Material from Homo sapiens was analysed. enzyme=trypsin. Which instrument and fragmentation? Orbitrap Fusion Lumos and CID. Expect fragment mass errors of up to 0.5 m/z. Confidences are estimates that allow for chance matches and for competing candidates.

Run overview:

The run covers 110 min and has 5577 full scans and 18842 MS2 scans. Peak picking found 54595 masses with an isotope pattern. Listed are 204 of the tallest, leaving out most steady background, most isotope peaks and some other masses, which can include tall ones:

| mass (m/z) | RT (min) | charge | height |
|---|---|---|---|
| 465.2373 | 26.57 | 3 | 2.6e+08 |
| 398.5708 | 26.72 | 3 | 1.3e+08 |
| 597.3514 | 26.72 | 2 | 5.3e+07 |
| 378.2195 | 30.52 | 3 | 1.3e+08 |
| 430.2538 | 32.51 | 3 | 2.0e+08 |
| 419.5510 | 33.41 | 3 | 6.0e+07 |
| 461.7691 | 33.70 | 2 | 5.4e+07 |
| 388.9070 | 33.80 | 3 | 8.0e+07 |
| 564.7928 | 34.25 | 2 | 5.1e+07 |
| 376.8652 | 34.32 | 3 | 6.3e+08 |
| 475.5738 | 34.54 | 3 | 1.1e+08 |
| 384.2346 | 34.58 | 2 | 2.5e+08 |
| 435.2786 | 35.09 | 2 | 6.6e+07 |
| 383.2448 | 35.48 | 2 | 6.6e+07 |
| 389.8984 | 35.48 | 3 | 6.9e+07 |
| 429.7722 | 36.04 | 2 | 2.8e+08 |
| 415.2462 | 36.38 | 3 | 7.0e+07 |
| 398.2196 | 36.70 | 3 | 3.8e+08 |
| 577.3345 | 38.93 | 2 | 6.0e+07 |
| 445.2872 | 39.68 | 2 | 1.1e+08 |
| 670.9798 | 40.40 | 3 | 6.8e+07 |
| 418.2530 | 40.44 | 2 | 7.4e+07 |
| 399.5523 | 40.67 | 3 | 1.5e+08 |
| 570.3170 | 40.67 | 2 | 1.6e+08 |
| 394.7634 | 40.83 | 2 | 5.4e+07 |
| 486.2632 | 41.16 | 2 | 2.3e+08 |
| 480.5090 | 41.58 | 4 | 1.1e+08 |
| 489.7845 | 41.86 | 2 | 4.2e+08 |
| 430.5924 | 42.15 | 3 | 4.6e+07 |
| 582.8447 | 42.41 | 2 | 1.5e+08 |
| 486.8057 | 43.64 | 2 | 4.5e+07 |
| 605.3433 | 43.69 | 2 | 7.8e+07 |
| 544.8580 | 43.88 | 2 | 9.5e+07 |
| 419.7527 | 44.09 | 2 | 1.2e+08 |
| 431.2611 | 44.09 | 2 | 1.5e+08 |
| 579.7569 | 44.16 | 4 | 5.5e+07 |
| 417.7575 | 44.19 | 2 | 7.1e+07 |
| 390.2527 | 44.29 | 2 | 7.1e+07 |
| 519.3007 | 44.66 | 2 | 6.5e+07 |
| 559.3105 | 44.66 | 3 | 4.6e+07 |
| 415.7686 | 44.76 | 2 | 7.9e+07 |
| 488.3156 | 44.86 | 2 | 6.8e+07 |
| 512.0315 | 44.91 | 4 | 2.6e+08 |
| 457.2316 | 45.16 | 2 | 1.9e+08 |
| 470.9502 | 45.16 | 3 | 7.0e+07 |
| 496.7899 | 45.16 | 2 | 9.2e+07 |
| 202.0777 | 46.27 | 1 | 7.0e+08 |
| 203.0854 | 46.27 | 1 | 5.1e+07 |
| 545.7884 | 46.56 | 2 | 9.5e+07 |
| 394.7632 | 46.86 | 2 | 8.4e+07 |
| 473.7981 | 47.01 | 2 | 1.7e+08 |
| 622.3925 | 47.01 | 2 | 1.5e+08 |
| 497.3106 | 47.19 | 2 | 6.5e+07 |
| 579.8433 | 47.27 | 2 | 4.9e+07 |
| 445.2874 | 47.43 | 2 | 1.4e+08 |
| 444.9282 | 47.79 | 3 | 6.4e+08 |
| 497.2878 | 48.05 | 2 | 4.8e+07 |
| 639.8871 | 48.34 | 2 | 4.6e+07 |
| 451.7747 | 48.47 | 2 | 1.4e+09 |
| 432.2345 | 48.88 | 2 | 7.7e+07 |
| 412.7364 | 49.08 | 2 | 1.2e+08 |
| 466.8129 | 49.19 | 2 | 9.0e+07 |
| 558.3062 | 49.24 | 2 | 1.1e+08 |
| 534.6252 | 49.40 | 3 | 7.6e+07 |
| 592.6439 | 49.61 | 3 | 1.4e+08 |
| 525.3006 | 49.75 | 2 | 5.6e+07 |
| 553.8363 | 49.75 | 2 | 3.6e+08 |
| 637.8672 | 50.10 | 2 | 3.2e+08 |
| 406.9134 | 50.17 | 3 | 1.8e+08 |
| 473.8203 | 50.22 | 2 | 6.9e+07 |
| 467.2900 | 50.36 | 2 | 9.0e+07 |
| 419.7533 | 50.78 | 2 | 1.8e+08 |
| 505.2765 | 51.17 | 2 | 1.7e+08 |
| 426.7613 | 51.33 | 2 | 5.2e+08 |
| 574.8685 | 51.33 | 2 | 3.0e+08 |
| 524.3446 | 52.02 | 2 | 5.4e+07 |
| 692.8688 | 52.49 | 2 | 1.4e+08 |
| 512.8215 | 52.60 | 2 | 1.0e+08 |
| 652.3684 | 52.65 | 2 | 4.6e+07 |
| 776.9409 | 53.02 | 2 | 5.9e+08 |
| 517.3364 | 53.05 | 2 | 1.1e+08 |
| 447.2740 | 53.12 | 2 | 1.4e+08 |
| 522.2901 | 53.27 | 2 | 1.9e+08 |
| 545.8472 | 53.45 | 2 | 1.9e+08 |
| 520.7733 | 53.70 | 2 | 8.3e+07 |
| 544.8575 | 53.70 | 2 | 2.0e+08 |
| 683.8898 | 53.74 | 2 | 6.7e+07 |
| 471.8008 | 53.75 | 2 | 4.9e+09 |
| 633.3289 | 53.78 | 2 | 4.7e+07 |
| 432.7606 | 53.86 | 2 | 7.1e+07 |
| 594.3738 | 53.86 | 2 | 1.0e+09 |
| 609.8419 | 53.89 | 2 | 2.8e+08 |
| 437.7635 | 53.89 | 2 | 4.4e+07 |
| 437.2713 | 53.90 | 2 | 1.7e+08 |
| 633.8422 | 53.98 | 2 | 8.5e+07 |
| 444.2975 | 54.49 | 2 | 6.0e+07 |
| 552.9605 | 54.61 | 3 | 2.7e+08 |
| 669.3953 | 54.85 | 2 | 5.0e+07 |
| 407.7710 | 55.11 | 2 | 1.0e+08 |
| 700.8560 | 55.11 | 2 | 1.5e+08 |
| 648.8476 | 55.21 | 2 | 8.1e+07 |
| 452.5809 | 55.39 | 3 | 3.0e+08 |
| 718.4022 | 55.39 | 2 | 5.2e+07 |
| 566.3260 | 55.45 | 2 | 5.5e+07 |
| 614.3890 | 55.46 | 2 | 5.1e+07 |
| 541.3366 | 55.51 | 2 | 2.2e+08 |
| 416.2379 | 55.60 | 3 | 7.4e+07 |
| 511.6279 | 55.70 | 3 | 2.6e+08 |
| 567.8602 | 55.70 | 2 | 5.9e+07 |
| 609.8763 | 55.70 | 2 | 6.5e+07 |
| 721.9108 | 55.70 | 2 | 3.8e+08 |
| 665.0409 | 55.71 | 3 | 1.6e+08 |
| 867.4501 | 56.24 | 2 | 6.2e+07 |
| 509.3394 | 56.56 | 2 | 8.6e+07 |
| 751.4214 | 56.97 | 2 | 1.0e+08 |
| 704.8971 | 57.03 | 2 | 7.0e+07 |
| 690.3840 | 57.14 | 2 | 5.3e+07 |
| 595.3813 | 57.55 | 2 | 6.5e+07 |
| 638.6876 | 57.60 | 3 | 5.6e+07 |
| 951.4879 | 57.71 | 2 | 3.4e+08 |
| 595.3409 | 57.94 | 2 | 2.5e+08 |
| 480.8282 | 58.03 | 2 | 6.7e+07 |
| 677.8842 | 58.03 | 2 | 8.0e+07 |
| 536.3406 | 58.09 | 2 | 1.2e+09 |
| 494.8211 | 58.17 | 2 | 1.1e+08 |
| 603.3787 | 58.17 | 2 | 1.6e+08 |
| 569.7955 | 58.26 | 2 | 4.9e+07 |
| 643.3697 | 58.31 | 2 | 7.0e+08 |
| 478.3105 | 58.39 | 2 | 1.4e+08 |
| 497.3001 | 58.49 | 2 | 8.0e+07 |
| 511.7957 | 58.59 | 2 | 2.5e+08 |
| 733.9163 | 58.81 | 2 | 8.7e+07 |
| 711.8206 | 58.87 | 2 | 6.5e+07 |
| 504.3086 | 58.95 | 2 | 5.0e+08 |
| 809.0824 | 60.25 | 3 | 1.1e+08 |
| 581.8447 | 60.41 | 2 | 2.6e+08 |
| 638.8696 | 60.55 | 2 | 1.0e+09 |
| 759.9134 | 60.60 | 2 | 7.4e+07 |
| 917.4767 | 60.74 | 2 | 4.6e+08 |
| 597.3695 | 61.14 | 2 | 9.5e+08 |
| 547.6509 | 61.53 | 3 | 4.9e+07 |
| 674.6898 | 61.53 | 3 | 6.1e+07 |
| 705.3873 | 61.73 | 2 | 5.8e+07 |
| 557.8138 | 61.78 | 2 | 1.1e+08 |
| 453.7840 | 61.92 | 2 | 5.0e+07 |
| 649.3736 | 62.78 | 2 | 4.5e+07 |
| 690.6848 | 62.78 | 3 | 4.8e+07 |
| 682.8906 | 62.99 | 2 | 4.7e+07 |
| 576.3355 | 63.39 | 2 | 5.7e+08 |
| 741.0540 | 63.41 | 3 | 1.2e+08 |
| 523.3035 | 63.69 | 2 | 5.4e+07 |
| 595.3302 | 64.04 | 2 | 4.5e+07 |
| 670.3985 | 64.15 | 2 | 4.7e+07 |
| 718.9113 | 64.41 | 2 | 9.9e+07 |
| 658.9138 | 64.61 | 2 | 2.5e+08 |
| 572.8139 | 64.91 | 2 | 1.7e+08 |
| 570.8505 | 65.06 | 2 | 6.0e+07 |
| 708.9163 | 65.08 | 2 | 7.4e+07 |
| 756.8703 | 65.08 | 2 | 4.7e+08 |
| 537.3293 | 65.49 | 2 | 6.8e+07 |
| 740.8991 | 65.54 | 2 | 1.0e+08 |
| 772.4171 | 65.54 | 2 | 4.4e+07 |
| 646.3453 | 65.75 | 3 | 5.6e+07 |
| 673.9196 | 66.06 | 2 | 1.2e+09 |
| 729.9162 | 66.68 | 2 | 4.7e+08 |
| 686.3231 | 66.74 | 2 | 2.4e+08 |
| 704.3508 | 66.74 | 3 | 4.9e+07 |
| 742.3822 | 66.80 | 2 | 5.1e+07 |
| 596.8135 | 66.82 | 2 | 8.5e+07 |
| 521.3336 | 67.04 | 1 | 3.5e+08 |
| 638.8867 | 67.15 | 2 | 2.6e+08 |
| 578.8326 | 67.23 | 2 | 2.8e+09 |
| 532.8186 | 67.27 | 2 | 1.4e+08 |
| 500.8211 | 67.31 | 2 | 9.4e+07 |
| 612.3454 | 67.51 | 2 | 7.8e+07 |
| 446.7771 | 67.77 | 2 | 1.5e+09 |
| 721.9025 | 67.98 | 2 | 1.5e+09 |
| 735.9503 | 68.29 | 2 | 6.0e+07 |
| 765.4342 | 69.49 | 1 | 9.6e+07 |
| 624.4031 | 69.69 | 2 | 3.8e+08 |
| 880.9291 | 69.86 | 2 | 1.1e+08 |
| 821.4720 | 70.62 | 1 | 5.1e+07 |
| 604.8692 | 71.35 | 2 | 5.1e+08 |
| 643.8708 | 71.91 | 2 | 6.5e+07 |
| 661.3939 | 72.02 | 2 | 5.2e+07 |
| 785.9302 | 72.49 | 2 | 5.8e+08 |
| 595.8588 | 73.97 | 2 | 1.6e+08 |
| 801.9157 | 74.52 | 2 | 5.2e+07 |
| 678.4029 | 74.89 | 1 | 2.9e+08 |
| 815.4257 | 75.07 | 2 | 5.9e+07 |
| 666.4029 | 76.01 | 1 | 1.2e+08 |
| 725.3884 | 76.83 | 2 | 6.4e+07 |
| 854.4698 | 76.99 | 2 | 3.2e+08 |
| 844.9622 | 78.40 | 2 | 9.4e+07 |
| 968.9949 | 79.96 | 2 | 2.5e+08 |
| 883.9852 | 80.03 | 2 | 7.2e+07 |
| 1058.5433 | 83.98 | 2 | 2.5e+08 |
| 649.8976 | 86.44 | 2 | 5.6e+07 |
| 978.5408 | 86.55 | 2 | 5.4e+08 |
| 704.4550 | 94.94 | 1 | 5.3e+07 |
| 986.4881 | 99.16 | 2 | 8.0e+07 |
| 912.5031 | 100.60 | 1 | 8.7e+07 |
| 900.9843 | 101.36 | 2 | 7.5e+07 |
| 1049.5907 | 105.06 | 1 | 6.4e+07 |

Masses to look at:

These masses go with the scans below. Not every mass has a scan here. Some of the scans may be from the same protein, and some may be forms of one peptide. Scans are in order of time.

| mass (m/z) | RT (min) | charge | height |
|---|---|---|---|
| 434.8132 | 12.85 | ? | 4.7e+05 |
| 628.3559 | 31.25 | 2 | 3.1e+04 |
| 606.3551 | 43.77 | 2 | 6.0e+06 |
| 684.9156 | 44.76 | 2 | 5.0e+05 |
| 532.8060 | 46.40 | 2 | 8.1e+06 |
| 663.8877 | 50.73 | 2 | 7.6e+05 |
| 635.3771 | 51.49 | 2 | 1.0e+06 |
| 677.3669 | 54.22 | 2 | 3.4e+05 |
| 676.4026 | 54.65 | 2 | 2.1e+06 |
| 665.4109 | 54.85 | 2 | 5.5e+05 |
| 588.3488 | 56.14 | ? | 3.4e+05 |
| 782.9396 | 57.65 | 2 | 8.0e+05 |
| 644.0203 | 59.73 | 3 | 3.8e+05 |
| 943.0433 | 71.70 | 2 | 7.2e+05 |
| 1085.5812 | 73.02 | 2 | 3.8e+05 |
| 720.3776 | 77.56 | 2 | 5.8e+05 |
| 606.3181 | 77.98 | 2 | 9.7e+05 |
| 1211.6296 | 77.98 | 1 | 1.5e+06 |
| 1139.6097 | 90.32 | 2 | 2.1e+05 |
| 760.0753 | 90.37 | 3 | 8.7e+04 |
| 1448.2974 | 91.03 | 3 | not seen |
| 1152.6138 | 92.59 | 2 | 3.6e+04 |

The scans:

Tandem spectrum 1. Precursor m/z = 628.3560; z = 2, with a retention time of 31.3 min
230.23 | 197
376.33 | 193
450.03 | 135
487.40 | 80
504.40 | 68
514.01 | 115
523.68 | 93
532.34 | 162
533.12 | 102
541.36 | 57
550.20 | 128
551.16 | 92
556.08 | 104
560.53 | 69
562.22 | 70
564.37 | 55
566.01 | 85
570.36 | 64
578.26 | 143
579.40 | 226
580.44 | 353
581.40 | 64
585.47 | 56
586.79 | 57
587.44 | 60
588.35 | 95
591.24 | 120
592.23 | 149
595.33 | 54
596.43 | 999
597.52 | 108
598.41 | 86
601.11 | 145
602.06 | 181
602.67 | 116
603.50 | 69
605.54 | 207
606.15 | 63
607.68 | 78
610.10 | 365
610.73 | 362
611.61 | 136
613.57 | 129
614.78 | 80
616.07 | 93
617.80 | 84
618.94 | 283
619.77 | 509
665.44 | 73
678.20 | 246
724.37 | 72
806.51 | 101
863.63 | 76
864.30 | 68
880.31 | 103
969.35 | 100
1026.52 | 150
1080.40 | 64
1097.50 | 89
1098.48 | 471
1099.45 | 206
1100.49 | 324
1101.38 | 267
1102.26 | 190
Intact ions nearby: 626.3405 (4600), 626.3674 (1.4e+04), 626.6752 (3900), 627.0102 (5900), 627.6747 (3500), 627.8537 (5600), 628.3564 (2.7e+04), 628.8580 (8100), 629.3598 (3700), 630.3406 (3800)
Likeliest peptide: [TMT6plex]-GYQSSQK[TMT6plex]
Assignment confidence: secure
Not ruled out: none in contention
From: Hepatoma-derived growth factor (HDGF, P51858)
Peak annotations: 376.33 -> y1 | 450.03 -> b2 | 504.40 -> y2 | 550.20 -> a3 | 578.26 -> b3 | 591.24 -> y3 | 665.44 -> b4 | 678.20 -> y4 | 724.37 -> a5 | 806.51 -> y5 | 880.31 -> b6 | 969.35 -> y6

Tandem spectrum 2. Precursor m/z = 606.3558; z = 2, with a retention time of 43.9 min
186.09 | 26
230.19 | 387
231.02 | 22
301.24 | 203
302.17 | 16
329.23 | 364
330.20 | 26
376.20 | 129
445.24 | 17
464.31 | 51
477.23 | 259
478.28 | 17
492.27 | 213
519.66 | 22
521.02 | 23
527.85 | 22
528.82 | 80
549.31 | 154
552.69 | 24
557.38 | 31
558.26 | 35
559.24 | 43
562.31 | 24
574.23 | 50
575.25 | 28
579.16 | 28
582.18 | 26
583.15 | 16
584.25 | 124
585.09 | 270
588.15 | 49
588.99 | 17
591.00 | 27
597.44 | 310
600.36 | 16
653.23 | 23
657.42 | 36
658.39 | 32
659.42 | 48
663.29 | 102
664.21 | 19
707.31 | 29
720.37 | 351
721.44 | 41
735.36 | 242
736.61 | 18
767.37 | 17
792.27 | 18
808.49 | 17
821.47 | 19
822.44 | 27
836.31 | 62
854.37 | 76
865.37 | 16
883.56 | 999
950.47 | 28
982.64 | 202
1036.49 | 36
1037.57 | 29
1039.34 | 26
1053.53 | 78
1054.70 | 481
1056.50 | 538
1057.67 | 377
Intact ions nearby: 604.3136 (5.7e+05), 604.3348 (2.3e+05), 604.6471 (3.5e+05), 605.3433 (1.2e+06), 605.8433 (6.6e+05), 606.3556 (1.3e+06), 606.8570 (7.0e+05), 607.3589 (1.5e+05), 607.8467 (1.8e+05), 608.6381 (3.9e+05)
Likeliest peptide: [TMT6plex]-VYGGETK[TMT6plex]
Assignment confidence: probable
Not ruled out: none in contention
From: Immunoglobulin J chain (JCHAIN, P01591)
Peak annotations: 301.24 -> a1 | 329.23 -> b1 | 376.20 -> y1 | 464.31 -> a2 | 477.23 -> y2 | 478.28 -> y2 13C | 492.27 -> b2 | 549.31 -> b3 | 597.44 -> precursor-H2O++ | 663.29 -> y4 | 664.21 -> y4 13C | 720.37 -> y5 | 721.44 -> y5 13C | 735.36 -> b5 | 836.31 -> b6 | 883.56 -> y6

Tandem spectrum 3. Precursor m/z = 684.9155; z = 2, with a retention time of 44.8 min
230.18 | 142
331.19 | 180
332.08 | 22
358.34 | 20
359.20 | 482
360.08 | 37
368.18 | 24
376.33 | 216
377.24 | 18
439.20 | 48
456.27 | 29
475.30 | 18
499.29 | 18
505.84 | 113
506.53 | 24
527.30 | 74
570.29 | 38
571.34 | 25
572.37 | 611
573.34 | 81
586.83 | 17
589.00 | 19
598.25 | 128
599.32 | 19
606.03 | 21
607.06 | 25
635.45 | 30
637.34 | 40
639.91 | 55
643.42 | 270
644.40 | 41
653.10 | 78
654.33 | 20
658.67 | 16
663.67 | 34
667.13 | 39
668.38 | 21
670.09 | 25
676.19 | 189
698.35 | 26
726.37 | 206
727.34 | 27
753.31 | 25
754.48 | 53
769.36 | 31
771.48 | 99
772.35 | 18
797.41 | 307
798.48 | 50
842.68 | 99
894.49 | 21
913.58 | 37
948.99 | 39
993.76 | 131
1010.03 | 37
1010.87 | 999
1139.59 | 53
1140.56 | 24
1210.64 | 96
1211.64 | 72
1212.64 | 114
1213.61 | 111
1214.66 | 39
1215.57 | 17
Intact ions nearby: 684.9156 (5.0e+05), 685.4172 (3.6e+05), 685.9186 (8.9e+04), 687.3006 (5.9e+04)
Likeliest peptide: [TMT6plex]-EPAAQAPVK[TMT6plex]
Assignment confidence: secure
Not ruled out: none in contention
From: Immunoglobulin delta heavy chain (P0DOX3) (or a close relative)
Peak annotations: 331.19 -> a1 | 359.20 -> b1 | 360.08 -> b1 13C | 376.33 -> y1 | 377.24 -> y1 13C | 456.27 -> b2 | 475.30 -> y2 | 499.29 -> a3 | 505.84 -> y8++ | 527.30 -> b3 | 570.29 -> a4 | 572.37 -> y3 | 573.34 -> y3 13C | 598.25 -> b4 | 599.32 -> b4 13C | 643.42 -> y4 | 644.40 -> y4 13C | 676.19 -> precursor-H2O++ | 698.35 -> a5 | 726.37 -> b5 | 727.34 -> b5 13C | 754.48 -> y5-NH3 | 771.48 -> y5 | 772.35 -> y5 13C | 797.41 -> b6 | 798.48 -> b6 13C | 842.68 -> y6 | 894.49 -> b7 | 913.58 -> y7

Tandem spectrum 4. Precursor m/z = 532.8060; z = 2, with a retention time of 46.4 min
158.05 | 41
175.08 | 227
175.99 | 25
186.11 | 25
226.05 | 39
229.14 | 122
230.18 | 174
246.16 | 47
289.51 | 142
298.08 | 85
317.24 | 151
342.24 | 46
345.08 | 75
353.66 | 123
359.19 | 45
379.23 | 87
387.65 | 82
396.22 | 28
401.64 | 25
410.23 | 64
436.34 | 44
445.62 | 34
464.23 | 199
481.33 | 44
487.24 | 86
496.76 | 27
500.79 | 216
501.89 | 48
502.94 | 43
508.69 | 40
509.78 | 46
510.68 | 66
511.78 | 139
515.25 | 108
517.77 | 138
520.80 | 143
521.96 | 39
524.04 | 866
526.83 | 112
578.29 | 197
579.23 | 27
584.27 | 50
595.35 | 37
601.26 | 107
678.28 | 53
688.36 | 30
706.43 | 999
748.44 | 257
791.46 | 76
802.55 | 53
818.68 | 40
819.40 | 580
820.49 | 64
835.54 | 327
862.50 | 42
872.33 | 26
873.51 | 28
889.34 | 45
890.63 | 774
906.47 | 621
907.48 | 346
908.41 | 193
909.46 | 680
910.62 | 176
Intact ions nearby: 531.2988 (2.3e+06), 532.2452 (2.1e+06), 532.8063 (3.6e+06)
Likeliest peptide: [TMT6plex]-SFNQIAR
Assignment confidence: secure
Not ruled out: none in contention
From: Lumican (LUM, P51884)
Peak annotations: 158.05 -> y1-NH3 | 175.08 -> y1 | 229.14 -> y2-NH3 | 246.16 -> y2 | 317.24 -> b1 | 342.24 -> y3-NH3 | 359.19 -> y3 | 436.34 -> a2 | 464.23 -> b2 | 487.24 -> y4 | 524.04 -> precursor-H2O++ | 578.29 -> b3 | 579.23 -> b3 13C | 584.27 -> y5-NH3 | 601.26 -> y5 | 688.36 -> b4-H2O | 706.43 -> b4 | 748.44 -> y6 | 791.46 -> a5 | 819.40 -> b5 | 820.49 -> b5 13C | 862.50 -> a6 | 873.51 -> b6-NH3 | 890.63 -> b6

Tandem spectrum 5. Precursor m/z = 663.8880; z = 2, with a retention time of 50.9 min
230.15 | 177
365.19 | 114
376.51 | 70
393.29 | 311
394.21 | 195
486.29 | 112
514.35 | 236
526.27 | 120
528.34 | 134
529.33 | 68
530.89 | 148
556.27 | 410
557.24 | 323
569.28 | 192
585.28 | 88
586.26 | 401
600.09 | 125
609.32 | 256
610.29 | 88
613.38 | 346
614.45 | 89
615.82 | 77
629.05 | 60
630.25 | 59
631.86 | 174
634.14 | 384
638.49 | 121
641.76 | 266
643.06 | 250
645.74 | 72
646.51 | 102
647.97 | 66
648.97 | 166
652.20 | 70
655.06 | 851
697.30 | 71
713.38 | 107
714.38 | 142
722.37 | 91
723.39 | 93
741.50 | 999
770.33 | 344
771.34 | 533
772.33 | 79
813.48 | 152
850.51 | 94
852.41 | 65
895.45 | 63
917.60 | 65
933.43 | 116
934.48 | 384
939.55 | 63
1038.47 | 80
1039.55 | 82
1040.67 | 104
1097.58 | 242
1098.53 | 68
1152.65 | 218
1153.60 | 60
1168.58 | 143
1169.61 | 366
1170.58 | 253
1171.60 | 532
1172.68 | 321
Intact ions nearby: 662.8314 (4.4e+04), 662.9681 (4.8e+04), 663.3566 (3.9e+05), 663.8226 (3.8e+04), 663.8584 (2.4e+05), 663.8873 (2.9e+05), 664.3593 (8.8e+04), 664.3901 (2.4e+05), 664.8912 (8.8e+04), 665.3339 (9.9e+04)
Likeliest peptide: [TMT6plex]-GGGLVQPGGSLR
Assignment confidence: secure
Not ruled out: none in contention
From: Immunoglobulin heavy variable 3-7 (IGHV3-7, P01780) (or a close relative)
Peak annotations: 486.29 -> a4 | 514.35 -> b4 | 569.28 -> y6-NH3 | 586.26 -> y6 | 613.38 -> b5 | 614.45 -> b5 13C | 655.06 -> precursor-H2O++ | 697.30 -> y7-NH3 | 714.38 -> y7 | 723.39 -> b6-H2O | 741.50 -> b6 | 813.48 -> y8 | 895.45 -> b8 | 934.48 -> b9-H2O | 1039.55 -> b10 | 1040.67 -> y11 | 1152.65 -> b11 | 1153.60 -> b11 13C

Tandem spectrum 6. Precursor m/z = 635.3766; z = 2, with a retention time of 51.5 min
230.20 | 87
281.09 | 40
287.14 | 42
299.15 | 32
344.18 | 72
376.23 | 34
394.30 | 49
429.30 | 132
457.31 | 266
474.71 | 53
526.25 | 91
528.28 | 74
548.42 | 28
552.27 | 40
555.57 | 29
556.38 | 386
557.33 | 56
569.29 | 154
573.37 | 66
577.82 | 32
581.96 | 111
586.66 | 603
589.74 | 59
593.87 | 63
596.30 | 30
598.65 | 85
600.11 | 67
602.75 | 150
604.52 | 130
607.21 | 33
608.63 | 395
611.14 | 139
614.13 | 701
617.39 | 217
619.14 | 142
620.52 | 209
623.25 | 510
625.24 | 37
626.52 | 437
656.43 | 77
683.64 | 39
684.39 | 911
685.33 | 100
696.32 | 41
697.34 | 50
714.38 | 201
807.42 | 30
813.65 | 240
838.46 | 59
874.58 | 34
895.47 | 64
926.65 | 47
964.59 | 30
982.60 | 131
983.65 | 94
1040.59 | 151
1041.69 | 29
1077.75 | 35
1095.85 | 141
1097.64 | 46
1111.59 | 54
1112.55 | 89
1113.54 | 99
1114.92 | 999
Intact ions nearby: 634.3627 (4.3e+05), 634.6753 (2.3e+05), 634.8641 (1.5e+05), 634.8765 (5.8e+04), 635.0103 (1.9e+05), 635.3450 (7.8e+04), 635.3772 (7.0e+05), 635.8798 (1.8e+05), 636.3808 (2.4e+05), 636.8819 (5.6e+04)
Relative to scan 5, this peptide measures about 57.02 Da lighter. The peaks in common include scan 5's y6, y7 and y8. Shifted by that mass: that scan's b4 to 457.31 (b3 here), b5 to 556.38 (b4 here), b6 to 684.39 (b5 here), b8 to 838.46 (b7 here), b10 to 982.60 (b9 here).
Likeliest peptide: [TMT6plex]-GGLVQPGGSLR
Assignment confidence: secure
Not ruled out: none in contention
From: Immunoglobulin heavy variable 3-7 (IGHV3-7, P01780) (or a close relative)
Peak annotations: 287.14 -> b1 | 344.18 -> b2 | 429.30 -> a3 | 457.31 -> b3 | 528.28 -> a4 | 556.38 -> b4 | 557.33 -> b4 13C | 569.29 -> y6-NH3 | 586.66 -> y6 | 626.52 -> precursor-H2O++ | 656.43 -> a5 | 684.39 -> b5 | 685.33 -> b5 13C | 696.32 -> y7-H2O | 697.34 -> y7-NH3 | 714.38 -> y7 | 813.65 -> y8 | 838.46 -> b7 | 895.47 -> b8 | 926.65 -> y9 | 964.59 -> b9-H2O | 982.60 -> b9 | 1077.75 -> b10-H2O | 1095.85 -> b10

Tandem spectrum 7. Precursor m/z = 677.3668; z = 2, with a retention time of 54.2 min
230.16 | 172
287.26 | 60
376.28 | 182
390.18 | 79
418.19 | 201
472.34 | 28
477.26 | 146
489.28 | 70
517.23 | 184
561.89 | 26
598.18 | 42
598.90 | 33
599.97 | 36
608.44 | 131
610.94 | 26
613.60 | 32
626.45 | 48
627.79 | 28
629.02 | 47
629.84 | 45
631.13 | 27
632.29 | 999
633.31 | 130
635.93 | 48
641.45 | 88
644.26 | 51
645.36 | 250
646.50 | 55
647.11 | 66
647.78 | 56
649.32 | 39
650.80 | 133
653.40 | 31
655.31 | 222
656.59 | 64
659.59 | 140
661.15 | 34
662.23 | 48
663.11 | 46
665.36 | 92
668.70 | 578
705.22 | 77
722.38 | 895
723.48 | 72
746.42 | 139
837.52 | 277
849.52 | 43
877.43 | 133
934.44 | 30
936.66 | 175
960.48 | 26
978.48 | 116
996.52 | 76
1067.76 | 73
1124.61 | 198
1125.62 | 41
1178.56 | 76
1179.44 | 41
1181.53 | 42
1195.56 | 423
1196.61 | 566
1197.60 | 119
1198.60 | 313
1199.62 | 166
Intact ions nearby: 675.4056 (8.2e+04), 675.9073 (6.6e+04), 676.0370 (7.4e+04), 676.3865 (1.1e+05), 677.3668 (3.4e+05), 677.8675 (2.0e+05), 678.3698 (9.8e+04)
Likeliest peptide: [TMT6plex]-GMVDNMTK[TMT6plex]
Assignment confidence: secure
Not ruled out: none in contention
From: Leukocyte elastase inhibitor (SERPINB1, P30740)
Peak annotations: 287.26 -> b1 | 376.28 -> y1 | 390.18 -> a2 | 418.19 -> b2 | 477.26 -> y2 | 489.28 -> a3 | 517.23 -> b3 | 608.44 -> y3 | 632.29 -> b4 | 633.31 -> b4 13C | 668.70 -> precursor-H2O++ | 722.38 -> y4 | 723.48 -> y4 13C | 746.42 -> b5 | 837.52 -> y5 | 849.52 -> a6 | 877.43 -> b6 | 936.66 -> y6 | 960.48 -> b7-H2O | 978.48 -> b7

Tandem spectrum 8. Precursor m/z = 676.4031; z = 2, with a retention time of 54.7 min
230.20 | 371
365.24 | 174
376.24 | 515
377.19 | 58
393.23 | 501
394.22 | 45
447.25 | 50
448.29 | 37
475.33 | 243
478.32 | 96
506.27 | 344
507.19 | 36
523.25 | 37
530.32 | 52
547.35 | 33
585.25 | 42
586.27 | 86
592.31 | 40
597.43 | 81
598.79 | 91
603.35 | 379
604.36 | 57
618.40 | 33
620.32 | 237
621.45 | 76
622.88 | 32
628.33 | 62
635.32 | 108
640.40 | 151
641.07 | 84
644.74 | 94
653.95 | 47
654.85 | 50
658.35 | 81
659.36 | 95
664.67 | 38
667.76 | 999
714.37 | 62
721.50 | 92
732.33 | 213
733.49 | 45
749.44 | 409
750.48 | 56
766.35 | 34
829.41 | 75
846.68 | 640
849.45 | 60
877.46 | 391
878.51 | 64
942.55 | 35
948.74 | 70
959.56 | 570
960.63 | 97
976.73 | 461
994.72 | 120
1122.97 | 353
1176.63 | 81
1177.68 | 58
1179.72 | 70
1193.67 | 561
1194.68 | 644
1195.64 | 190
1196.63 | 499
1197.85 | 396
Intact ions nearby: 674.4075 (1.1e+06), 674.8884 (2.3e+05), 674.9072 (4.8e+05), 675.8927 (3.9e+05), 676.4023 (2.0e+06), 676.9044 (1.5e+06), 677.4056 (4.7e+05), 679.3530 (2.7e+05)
Likeliest peptide: [TMT6plex]-YLNEQVK[TMT6plex]
Assignment confidence: secure
Not ruled out: none in contention
From: Ferritin heavy chain (FTH1, P02794) (or a close relative)
Peak annotations: 365.24 -> a1 | 376.24 -> y1 | 377.19 -> y1 13C | 393.23 -> b1 | 394.22 -> b1 13C | 475.33 -> y2 | 478.32 -> a2 | 506.27 -> b2 | 507.19 -> b2 13C | 586.27 -> y3-NH3 | 592.31 -> a3 | 603.35 -> y3 | 604.36 -> y3 13C | 620.32 -> b3 | 621.45 -> b3 13C | 667.76 -> precursor-H2O++ | 714.37 -> y4-H2O | 732.33 -> y4 or b4-NH3 | 749.44 -> b4 | 750.48 -> b4 13C | 829.41 -> y5-NH3 | 849.45 -> a5 | 877.46 -> b5 | 878.51 -> b5 13C | 942.55 -> y6-NH3 | 959.56 -> y6 | 960.63 -> y6 13C

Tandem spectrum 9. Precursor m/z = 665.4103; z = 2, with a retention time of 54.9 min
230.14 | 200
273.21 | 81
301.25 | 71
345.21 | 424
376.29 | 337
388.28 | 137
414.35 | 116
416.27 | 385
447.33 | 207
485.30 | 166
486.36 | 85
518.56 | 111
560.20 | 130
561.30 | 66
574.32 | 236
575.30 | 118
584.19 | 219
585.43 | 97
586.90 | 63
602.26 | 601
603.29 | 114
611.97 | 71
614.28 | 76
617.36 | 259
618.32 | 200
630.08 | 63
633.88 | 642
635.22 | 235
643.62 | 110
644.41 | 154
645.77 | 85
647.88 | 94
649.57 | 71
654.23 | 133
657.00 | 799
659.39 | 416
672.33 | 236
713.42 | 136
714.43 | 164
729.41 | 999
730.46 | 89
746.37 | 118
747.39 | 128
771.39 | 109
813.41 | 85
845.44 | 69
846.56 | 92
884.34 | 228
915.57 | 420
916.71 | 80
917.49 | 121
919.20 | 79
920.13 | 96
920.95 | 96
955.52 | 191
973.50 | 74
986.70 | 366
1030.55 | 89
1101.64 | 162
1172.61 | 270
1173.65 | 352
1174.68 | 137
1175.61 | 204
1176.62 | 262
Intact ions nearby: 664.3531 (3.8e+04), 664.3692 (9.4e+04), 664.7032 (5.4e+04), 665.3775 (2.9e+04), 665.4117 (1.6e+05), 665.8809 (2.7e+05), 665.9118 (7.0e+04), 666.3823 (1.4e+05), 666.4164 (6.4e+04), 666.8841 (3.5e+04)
Likeliest peptide: [TMT6plex]-AIAVEGPSK[TMT6plex]
Assignment confidence: secure
Not ruled out: none in contention
From: Filamin-A (FLNA, P21333)
Peak annotations: 273.21 -> a1 | 301.25 -> b1 | 376.29 -> y1 | 414.35 -> b2 | 485.30 -> b3 | 560.20 -> y3 | 584.19 -> b4 | 617.36 -> y4 | 713.42 -> b5 | 746.37 -> y5 | 845.44 -> y6

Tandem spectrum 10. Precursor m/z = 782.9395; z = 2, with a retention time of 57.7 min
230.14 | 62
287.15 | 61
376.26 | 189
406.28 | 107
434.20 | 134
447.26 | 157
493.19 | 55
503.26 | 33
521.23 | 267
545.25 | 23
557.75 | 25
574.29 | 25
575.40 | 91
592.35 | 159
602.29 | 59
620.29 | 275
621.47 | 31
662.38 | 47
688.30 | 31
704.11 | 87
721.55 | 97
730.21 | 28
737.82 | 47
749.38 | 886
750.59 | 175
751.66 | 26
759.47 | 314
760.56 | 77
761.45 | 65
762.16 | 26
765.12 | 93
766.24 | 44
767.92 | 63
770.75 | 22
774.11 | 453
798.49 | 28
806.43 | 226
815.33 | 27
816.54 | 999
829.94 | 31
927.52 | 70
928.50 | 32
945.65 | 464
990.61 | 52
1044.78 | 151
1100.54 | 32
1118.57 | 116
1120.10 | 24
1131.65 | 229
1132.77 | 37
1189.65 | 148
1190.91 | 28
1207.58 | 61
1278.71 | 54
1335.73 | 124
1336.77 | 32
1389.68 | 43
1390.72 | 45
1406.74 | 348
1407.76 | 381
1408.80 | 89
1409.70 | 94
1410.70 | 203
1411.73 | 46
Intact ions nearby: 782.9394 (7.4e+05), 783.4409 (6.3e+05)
Likeliest peptide: [TMT6plex]-GFSVEGPSQAK[TMT6plex]
Assignment confidence: secure
Not ruled out: none in contention
From: Filamin-A (FLNA, P21333)
Peak annotations: 287.15 -> b1 | 376.26 -> y1 | 406.28 -> a2 | 434.20 -> b2 | 447.26 -> y2 | 493.19 -> a3 | 503.26 -> b3-H2O | 521.23 -> b3 | 575.40 -> y3 | 592.35 -> a4 | 602.29 -> b4-H2O | 620.29 -> b4 | 621.47 -> b4 13C | 662.38 -> y4 | 749.38 -> b5 | 759.47 -> y5 | 760.56 -> y5 13C | 774.11 -> precursor-H2O++ | 798.49 -> y6-H2O | 806.43 -> b6 | 816.54 -> y6 | 927.52 -> y7-H2O | 945.65 -> y7 | 990.61 -> b8 | 1044.78 -> y8 | 1100.54 -> b9-H2O | 1118.57 -> b9 | 1131.65 -> y9 | 1132.77 -> y9 13C | 1189.65 -> b10 | 1278.71 -> y10

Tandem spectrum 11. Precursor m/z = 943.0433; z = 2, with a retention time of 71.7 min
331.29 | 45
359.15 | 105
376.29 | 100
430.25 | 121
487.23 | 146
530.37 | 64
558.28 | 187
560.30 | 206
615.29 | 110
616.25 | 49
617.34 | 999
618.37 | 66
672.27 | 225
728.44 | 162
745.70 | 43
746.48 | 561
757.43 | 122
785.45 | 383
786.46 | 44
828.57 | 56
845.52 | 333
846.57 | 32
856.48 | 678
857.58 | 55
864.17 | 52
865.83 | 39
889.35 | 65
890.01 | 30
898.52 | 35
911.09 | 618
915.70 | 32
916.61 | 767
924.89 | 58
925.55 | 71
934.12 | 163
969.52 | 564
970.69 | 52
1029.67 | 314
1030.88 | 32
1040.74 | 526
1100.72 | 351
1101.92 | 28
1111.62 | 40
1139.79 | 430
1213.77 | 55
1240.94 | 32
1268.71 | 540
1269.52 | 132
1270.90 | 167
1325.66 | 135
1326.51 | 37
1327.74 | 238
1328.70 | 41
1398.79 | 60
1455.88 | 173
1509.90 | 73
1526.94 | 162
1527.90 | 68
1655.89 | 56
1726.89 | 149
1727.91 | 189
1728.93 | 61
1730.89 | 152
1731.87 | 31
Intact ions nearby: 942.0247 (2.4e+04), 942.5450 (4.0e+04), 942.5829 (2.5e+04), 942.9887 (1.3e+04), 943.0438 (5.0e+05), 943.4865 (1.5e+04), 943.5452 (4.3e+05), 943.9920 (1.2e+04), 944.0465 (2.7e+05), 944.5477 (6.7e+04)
Against scan 9, the neutral mass is about 555.27 Da heavier. Recurring here: that scan's y1, y3, y4, y5 and y6. Shifted by that mass: that scan's b1 to 856.48 (b8 here), b2 to 969.52 (b9 here), b3 to 1040.74 (b10 here), b4 to 1139.79 (b11 here), b5 to 1268.71 (b12 here).
Likeliest peptide: [TMT6plex]-EAGAGGLAIAVEGPSK[TMT6plex]
Assignment confidence: secure
Not ruled out: none in contention
From: Filamin-A (FLNA, P21333)
Peak annotations: 331.29 -> a1 | 359.15 -> b1 | 376.29 -> y1 | 430.25 -> b2 | 487.23 -> b3 | 530.37 -> a4 | 558.28 -> b4 | 560.30 -> y3 | 615.29 -> b5 | 616.25 -> b5 13C | 617.34 -> y4 | 618.37 -> y4 13C | 672.27 -> b6 | 728.44 -> y5-H2O or y14++ | 746.48 -> y5 | 757.43 -> a7 | 785.45 -> b7 | 786.46 -> b7 13C | 845.52 -> y6 | 846.57 -> y6 13C | 856.48 -> b8 | 857.58 -> b8 13C | 898.52 -> y7-H2O | 916.61 -> y7 | 934.12 -> precursor-H2O++ | 969.52 -> b9 | 970.69 -> b9 13C | 1029.67 -> y8 | 1040.74 -> b10 | 1100.72 -> y9 | 1101.92 -> y9 13C | 1111.62 -> a11 | 1139.79 -> b11 | 1213.77 -> y10 | 1268.71 -> b12 | 1269.52 -> b12 13C | 1270.90 -> y11 | 1325.66 -> b13 | 1326.51 -> b13 13C | 1327.74 -> y12 | 1328.70 -> y12 13C | 1398.79 -> y13 | 1455.88 -> y14 | 1526.94 -> y15 | 1527.90 -> y15 13C

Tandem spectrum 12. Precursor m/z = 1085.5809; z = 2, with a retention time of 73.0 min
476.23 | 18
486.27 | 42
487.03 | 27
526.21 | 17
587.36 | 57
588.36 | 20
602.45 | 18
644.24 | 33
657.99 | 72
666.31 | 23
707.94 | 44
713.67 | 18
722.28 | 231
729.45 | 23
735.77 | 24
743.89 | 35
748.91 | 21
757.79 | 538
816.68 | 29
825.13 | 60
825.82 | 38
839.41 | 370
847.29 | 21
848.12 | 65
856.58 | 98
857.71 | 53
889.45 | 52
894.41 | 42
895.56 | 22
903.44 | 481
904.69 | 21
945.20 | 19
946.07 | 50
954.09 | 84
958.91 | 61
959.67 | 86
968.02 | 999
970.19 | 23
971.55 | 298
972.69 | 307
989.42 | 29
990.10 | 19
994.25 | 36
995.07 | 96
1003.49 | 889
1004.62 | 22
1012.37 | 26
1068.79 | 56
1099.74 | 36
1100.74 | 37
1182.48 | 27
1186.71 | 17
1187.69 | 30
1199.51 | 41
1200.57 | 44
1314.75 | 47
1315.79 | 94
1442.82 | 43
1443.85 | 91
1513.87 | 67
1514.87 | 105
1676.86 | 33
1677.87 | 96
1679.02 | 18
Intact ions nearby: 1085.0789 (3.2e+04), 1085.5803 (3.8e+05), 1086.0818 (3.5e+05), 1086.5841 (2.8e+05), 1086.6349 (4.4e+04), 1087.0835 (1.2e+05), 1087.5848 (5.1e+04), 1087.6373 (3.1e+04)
Likeliest peptide: [TMT6plex]-K[TMT6plex]GIVDQSQQAYQEAF
Assignment confidence: secure
Not ruled out: none in contention
From: 14-3-3 protein zeta/delta (YWHAZ, P63104)
Peak annotations: 476.23 -> y4-H2O | 587.36 -> b1 | 588.36 -> b1 13C | 644.24 -> b2 | 722.28 -> b9++ | 729.45 -> a3 | 757.79 -> b3 or b10++ | 856.58 -> b4 | 857.71 -> b4 13C | 903.44 -> b12++ | 971.55 -> b5 | 1003.49 -> b14++ | 1099.74 -> b6 | 1182.48 -> y10-NH3 | 1186.71 -> b7 | 1199.51 -> y10 | 1314.75 -> b8 | 1442.82 -> b9 | 1513.87 -> b10 | 1676.86 -> b11

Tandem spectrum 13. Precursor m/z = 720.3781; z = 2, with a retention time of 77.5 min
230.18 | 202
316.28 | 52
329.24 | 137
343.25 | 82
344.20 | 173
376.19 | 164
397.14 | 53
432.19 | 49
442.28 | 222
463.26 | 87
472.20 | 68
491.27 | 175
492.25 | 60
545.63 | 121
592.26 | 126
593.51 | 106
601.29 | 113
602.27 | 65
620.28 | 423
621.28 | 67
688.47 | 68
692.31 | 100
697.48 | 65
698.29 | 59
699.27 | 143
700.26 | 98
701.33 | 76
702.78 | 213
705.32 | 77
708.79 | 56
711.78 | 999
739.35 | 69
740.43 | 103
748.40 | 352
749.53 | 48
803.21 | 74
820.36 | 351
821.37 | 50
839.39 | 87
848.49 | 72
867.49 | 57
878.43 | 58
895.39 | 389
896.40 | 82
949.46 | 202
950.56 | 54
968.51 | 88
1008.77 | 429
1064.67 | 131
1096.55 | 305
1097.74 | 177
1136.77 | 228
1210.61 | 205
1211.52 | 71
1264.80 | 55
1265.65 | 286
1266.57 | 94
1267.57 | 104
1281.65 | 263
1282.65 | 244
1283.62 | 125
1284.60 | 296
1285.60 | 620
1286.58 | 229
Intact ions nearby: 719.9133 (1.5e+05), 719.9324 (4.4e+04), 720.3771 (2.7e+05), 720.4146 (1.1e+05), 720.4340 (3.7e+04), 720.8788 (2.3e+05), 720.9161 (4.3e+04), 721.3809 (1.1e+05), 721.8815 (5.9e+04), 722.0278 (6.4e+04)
Likeliest peptide: [TMT6plex]-NFEQFLQER
Assignment confidence: secure
Not ruled out: none in contention
From: Large ribosomal subunit protein eL22 (RPL22, P35268)
Peak annotations: 316.28 -> a1 | 344.20 -> b1 | 432.19 -> y3 | 463.26 -> a2 | 491.27 -> b2 | 492.25 -> b2 13C | 592.26 -> a3 | 620.28 -> b3 | 621.28 -> b3 13C | 692.31 -> y5 | 711.78 -> precursor-H2O++ | 748.40 -> b4 | 749.53 -> b4 13C | 820.36 -> y6 | 821.37 -> y6 13C | 867.49 -> a5 | 878.43 -> b5-NH3 | 895.39 -> b5 | 896.40 -> b5 13C | 949.46 -> y7 | 950.56 -> y7 13C | 1096.55 -> y8 | 1097.74 -> y8 13C | 1265.65 -> b8 | 1266.57 -> b8 13C

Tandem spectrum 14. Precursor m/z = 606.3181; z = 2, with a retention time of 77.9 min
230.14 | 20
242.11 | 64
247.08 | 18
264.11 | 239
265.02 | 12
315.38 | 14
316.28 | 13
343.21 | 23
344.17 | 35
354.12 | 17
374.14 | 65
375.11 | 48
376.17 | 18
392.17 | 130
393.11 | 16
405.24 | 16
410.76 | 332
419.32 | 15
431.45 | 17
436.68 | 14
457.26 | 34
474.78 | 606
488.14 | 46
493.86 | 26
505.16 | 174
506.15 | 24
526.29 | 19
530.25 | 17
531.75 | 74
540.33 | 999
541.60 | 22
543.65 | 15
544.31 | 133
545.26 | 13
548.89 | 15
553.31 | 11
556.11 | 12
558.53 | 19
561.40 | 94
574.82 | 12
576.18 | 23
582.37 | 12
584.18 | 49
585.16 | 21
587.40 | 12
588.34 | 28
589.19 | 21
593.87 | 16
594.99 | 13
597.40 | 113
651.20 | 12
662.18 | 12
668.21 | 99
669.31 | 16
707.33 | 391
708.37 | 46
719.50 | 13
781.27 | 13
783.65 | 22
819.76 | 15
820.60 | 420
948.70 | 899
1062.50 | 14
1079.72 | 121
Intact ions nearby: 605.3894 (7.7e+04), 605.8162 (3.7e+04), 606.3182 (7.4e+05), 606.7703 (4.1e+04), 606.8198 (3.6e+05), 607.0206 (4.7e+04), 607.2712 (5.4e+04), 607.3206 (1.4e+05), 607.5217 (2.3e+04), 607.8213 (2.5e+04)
Likeliest peptide: [TMT6plex]-NSLYLQMN
Assignment confidence: secure
Not ruled out: none in contention
From: Immunoglobulin heavy variable 3-7 (IGHV3-7, P01780) (or a close relative)
Peak annotations: 264.11 -> y2 | 344.17 -> b1 | 374.14 -> y3-H2O | 392.17 -> y3 | 393.11 -> y3 13C | 488.14 -> y4-NH3 | 505.16 -> y4 | 506.15 -> y4 13C | 544.31 -> b3 | 545.26 -> b3 13C | 597.40 -> precursor-H2O++ | 668.21 -> y5 | 669.31 -> y5 13C | 707.33 -> b4 | 708.37 -> b4 13C | 820.60 -> b5 | 948.70 -> b6 | 1079.72 -> b7

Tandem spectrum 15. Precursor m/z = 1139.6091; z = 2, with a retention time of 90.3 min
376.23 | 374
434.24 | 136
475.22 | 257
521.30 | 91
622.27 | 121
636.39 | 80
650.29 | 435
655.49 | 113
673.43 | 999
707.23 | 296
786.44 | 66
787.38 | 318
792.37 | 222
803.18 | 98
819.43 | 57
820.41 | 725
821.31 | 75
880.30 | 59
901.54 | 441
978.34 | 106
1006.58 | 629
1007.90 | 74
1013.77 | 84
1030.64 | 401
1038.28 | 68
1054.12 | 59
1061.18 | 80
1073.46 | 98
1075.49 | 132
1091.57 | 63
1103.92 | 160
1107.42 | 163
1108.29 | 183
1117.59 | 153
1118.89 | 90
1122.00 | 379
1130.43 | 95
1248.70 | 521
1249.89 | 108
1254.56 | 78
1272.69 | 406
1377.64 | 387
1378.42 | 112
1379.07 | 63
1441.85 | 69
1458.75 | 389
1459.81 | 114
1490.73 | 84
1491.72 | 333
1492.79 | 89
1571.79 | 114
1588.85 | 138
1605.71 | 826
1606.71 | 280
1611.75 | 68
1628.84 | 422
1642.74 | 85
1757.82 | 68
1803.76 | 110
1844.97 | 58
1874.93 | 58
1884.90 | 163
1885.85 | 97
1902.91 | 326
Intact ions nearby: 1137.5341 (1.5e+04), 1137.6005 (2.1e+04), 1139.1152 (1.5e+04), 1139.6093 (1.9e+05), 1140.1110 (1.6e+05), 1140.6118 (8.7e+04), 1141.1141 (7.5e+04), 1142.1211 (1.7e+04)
Likeliest peptide: [TMT6plex]-GFSEGLWEIENNPTVK[TMT6plex]
Assignment confidence: secure
Not ruled out: none in contention
From: Hepatoma-derived growth factor (HDGF, P51858)
Peak annotations: 376.23 -> y1 | 434.24 -> b2 | 475.22 -> y2 | 521.30 -> b3 | 622.27 -> a4 | 650.29 -> b4 | 655.49 -> y4-H2O | 673.43 -> y4 | 707.23 -> b5 | 786.44 -> y11++ | 787.38 -> y5 | 792.37 -> a6 | 820.41 -> b6 | 821.31 -> b6 13C | 901.54 -> y6 | 1006.58 -> b7 | 1030.64 -> y7 | 1117.59 -> b8-H2O | 1130.43 -> precursor-H2O++ | 1248.70 -> b9 | 1249.89 -> b9 13C | 1254.56 -> y9-H2O | 1272.69 -> y9 | 1377.64 -> b10 | 1441.85 -> y10-NH3 | 1458.75 -> y10 | 1459.81 -> y10 13C | 1491.72 -> b11 | 1492.79 -> b11 13C | 1571.79 -> y11 | 1605.71 -> b12 | 1606.71 -> b12 13C | 1611.75 -> y12-NH3 | 1628.84 -> y12 | 1757.82 -> y13 | 1803.76 -> b14 | 1844.97 -> y14 | 1874.93 -> a15 | 1884.90 -> b15-H2O | 1902.91 -> b15

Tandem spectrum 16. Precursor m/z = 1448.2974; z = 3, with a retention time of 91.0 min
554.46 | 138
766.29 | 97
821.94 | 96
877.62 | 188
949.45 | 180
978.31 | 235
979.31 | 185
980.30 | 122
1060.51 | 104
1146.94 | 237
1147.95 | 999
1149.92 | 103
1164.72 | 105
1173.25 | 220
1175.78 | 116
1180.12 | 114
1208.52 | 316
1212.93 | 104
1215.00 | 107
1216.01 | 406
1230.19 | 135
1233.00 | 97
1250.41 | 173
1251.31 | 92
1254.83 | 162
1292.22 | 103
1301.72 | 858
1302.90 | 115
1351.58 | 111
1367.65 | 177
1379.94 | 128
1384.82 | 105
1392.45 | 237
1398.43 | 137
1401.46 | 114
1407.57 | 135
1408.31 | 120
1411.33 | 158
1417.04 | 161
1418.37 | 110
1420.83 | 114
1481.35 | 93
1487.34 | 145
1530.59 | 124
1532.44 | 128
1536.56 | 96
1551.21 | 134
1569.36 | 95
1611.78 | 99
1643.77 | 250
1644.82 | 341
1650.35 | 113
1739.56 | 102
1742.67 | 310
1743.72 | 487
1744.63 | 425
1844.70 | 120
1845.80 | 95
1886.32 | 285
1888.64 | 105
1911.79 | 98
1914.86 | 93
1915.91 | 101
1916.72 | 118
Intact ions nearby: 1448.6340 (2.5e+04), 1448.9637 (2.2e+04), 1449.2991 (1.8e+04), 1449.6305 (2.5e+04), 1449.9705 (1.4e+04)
Likeliest peptide: [TMT6plex]-C[Carbamidomethyl]DPTEVELDNQIVTATQSNIC[Carbamidomethyl]DEDSATETC[Carbamidomethyl]YTYDR
Assignment confidence: probable
Not ruled out: none in contention
From: Immunoglobulin J chain (JCHAIN, P01591)
Peak annotations: 554.46 -> y8++ or y4 | 978.31 -> y7 | 979.31 -> y7 13C | 1060.51 -> b7 | 1164.72 -> y19++ | 1173.25 -> b19++ | 1208.52 -> y9 | 1215.00 -> y20++ | 1250.41 -> y21++ | 1407.57 -> y24++ | 1530.59 -> b11 | 1643.77 -> b12 | 1742.67 -> b13 | 1886.32 -> b31-H2O++ | 1914.86 -> b15 | 1915.91 -> b15 13C

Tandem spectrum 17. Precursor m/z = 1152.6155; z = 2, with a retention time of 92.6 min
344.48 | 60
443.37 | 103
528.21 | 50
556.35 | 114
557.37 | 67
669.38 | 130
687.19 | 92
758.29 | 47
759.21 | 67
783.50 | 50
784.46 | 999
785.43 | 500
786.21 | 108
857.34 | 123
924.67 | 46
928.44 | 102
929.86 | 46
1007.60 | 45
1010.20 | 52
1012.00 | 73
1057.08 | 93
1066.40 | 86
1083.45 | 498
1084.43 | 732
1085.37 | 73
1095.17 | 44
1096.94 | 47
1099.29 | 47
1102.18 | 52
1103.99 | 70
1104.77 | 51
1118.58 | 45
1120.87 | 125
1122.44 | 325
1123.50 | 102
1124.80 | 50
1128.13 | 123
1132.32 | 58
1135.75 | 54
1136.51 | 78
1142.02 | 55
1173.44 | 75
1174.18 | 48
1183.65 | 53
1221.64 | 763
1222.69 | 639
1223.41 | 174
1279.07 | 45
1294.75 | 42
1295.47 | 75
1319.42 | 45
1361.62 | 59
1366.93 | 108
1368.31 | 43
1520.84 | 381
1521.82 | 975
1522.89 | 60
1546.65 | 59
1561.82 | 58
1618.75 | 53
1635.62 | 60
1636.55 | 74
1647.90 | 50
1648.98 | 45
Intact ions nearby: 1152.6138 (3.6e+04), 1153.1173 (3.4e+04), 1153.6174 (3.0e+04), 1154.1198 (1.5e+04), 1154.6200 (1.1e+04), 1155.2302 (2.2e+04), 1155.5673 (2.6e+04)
Likeliest peptide: [TMT6plex]-NVLLDPQLVPGGGASEMAVAH
Assignment confidence: secure
Not ruled out: none in contention
From: T-complex protein 1 subunit gamma (CCT3, P49368)
Peak annotations: 443.37 -> b2 | 528.21 -> y5 | 556.35 -> b3 | 669.38 -> b4 | 784.46 -> b5 | 785.43 -> b5 13C | 1083.45 -> y12 | 1122.44 -> b8 | 1123.50 -> b8 13C | 1221.64 -> b9 | 1222.69 -> b9 13C | 1520.84 -> y16 | 1618.75 -> y17-NH3 | 1635.62 -> y17 | 1636.55 -> y17 13C | 1647.90 -> b15 | 1648.98 -> b15 13C

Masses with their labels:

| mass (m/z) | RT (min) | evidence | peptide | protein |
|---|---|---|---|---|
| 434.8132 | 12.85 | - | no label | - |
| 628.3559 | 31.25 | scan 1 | [TMT6plex]-GYQSSQK[TMT6plex] | HDGF |
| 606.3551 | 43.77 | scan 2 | [TMT6plex]-VYGGETK[TMT6plex] | JCHAIN |
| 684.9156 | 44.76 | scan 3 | [TMT6plex]-EPAAQAPVK[TMT6plex] | Immunoglobulin delta heavy chain (P0DOX3) (or a close relative) |
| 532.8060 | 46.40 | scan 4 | [TMT6plex]-SFNQIAR | LUM |
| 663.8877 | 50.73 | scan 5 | [TMT6plex]-GGGLVQPGGSLR | IGHV3-7 (or a close relative) |
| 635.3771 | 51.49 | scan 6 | [TMT6plex]-GGLVQPGGSLR | IGHV3-7 (or a close relative) |
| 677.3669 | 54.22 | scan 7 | [TMT6plex]-GMVDNMTK[TMT6plex] | SERPINB1 |
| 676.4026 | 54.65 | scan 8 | [TMT6plex]-YLNEQVK[TMT6plex] | FTH1 (or a close relative) |
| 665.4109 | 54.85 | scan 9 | [TMT6plex]-AIAVEGPSK[TMT6plex] | FLNA |
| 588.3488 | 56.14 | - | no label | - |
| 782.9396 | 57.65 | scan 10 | [TMT6plex]-GFSVEGPSQAK[TMT6plex] | FLNA |
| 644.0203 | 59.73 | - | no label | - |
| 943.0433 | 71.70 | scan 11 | [TMT6plex]-EAGAGGLAIAVEGPSK[TMT6plex] | FLNA |
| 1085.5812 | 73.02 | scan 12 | [TMT6plex]-K[TMT6plex]GIVDQSQQAYQEAF | YWHAZ |
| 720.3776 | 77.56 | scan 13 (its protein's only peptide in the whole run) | [TMT6plex]-NFEQFLQER | RPL22 (rests on one peptide) |
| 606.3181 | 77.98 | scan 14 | [TMT6plex]-NSLYLQMN | IGHV3-7 (or a close relative) |
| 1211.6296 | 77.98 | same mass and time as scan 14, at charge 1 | [TMT6plex]-NSLYLQMN | IGHV3-7 (or a close relative) |
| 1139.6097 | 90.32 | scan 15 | [TMT6plex]-GFSEGLWEIENNPTVK[TMT6plex] | HDGF |
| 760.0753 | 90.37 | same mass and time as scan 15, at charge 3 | [TMT6plex]-GFSEGLWEIENNPTVK[TMT6plex] | HDGF |
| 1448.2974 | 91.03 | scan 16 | [TMT6plex]-C[Carbamidomethyl]DPTEVELDNQIVTATQSNIC[Carbamidomethyl]DEDSATETC[Carbamidomethyl]YTYDR | JCHAIN |
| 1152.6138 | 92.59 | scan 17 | [TMT6plex]-NVLLDPQLVPGGGASEMAVAH | CCT3 |

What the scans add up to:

- Scans 1 and 15: 2 peptides of Hepatoma-derived growth factor (HDGF, P51858). These scans cover residues 81-96 and 99-105 of its 240 residues.
- Scans 2 and 16: 2 peptides of Immunoglobulin J chain (JCHAIN, P01591). These scans cover residues 94-128 and 139-145 of its 159 residues.
- Scans 5, 6 and 14: 3 peptides of Immunoglobulin heavy variable 3-7 (IGHV3-7, P01780). These scans cover residues 27-38 and 96-103 of its 117 residues. Each could also come from a close relative.
- Scans 9, 10 and 11: 3 peptides of Filamin-A (FLNA, P21333). These scans cover residues 610-620 and 2265-2280 of its 2647 residues.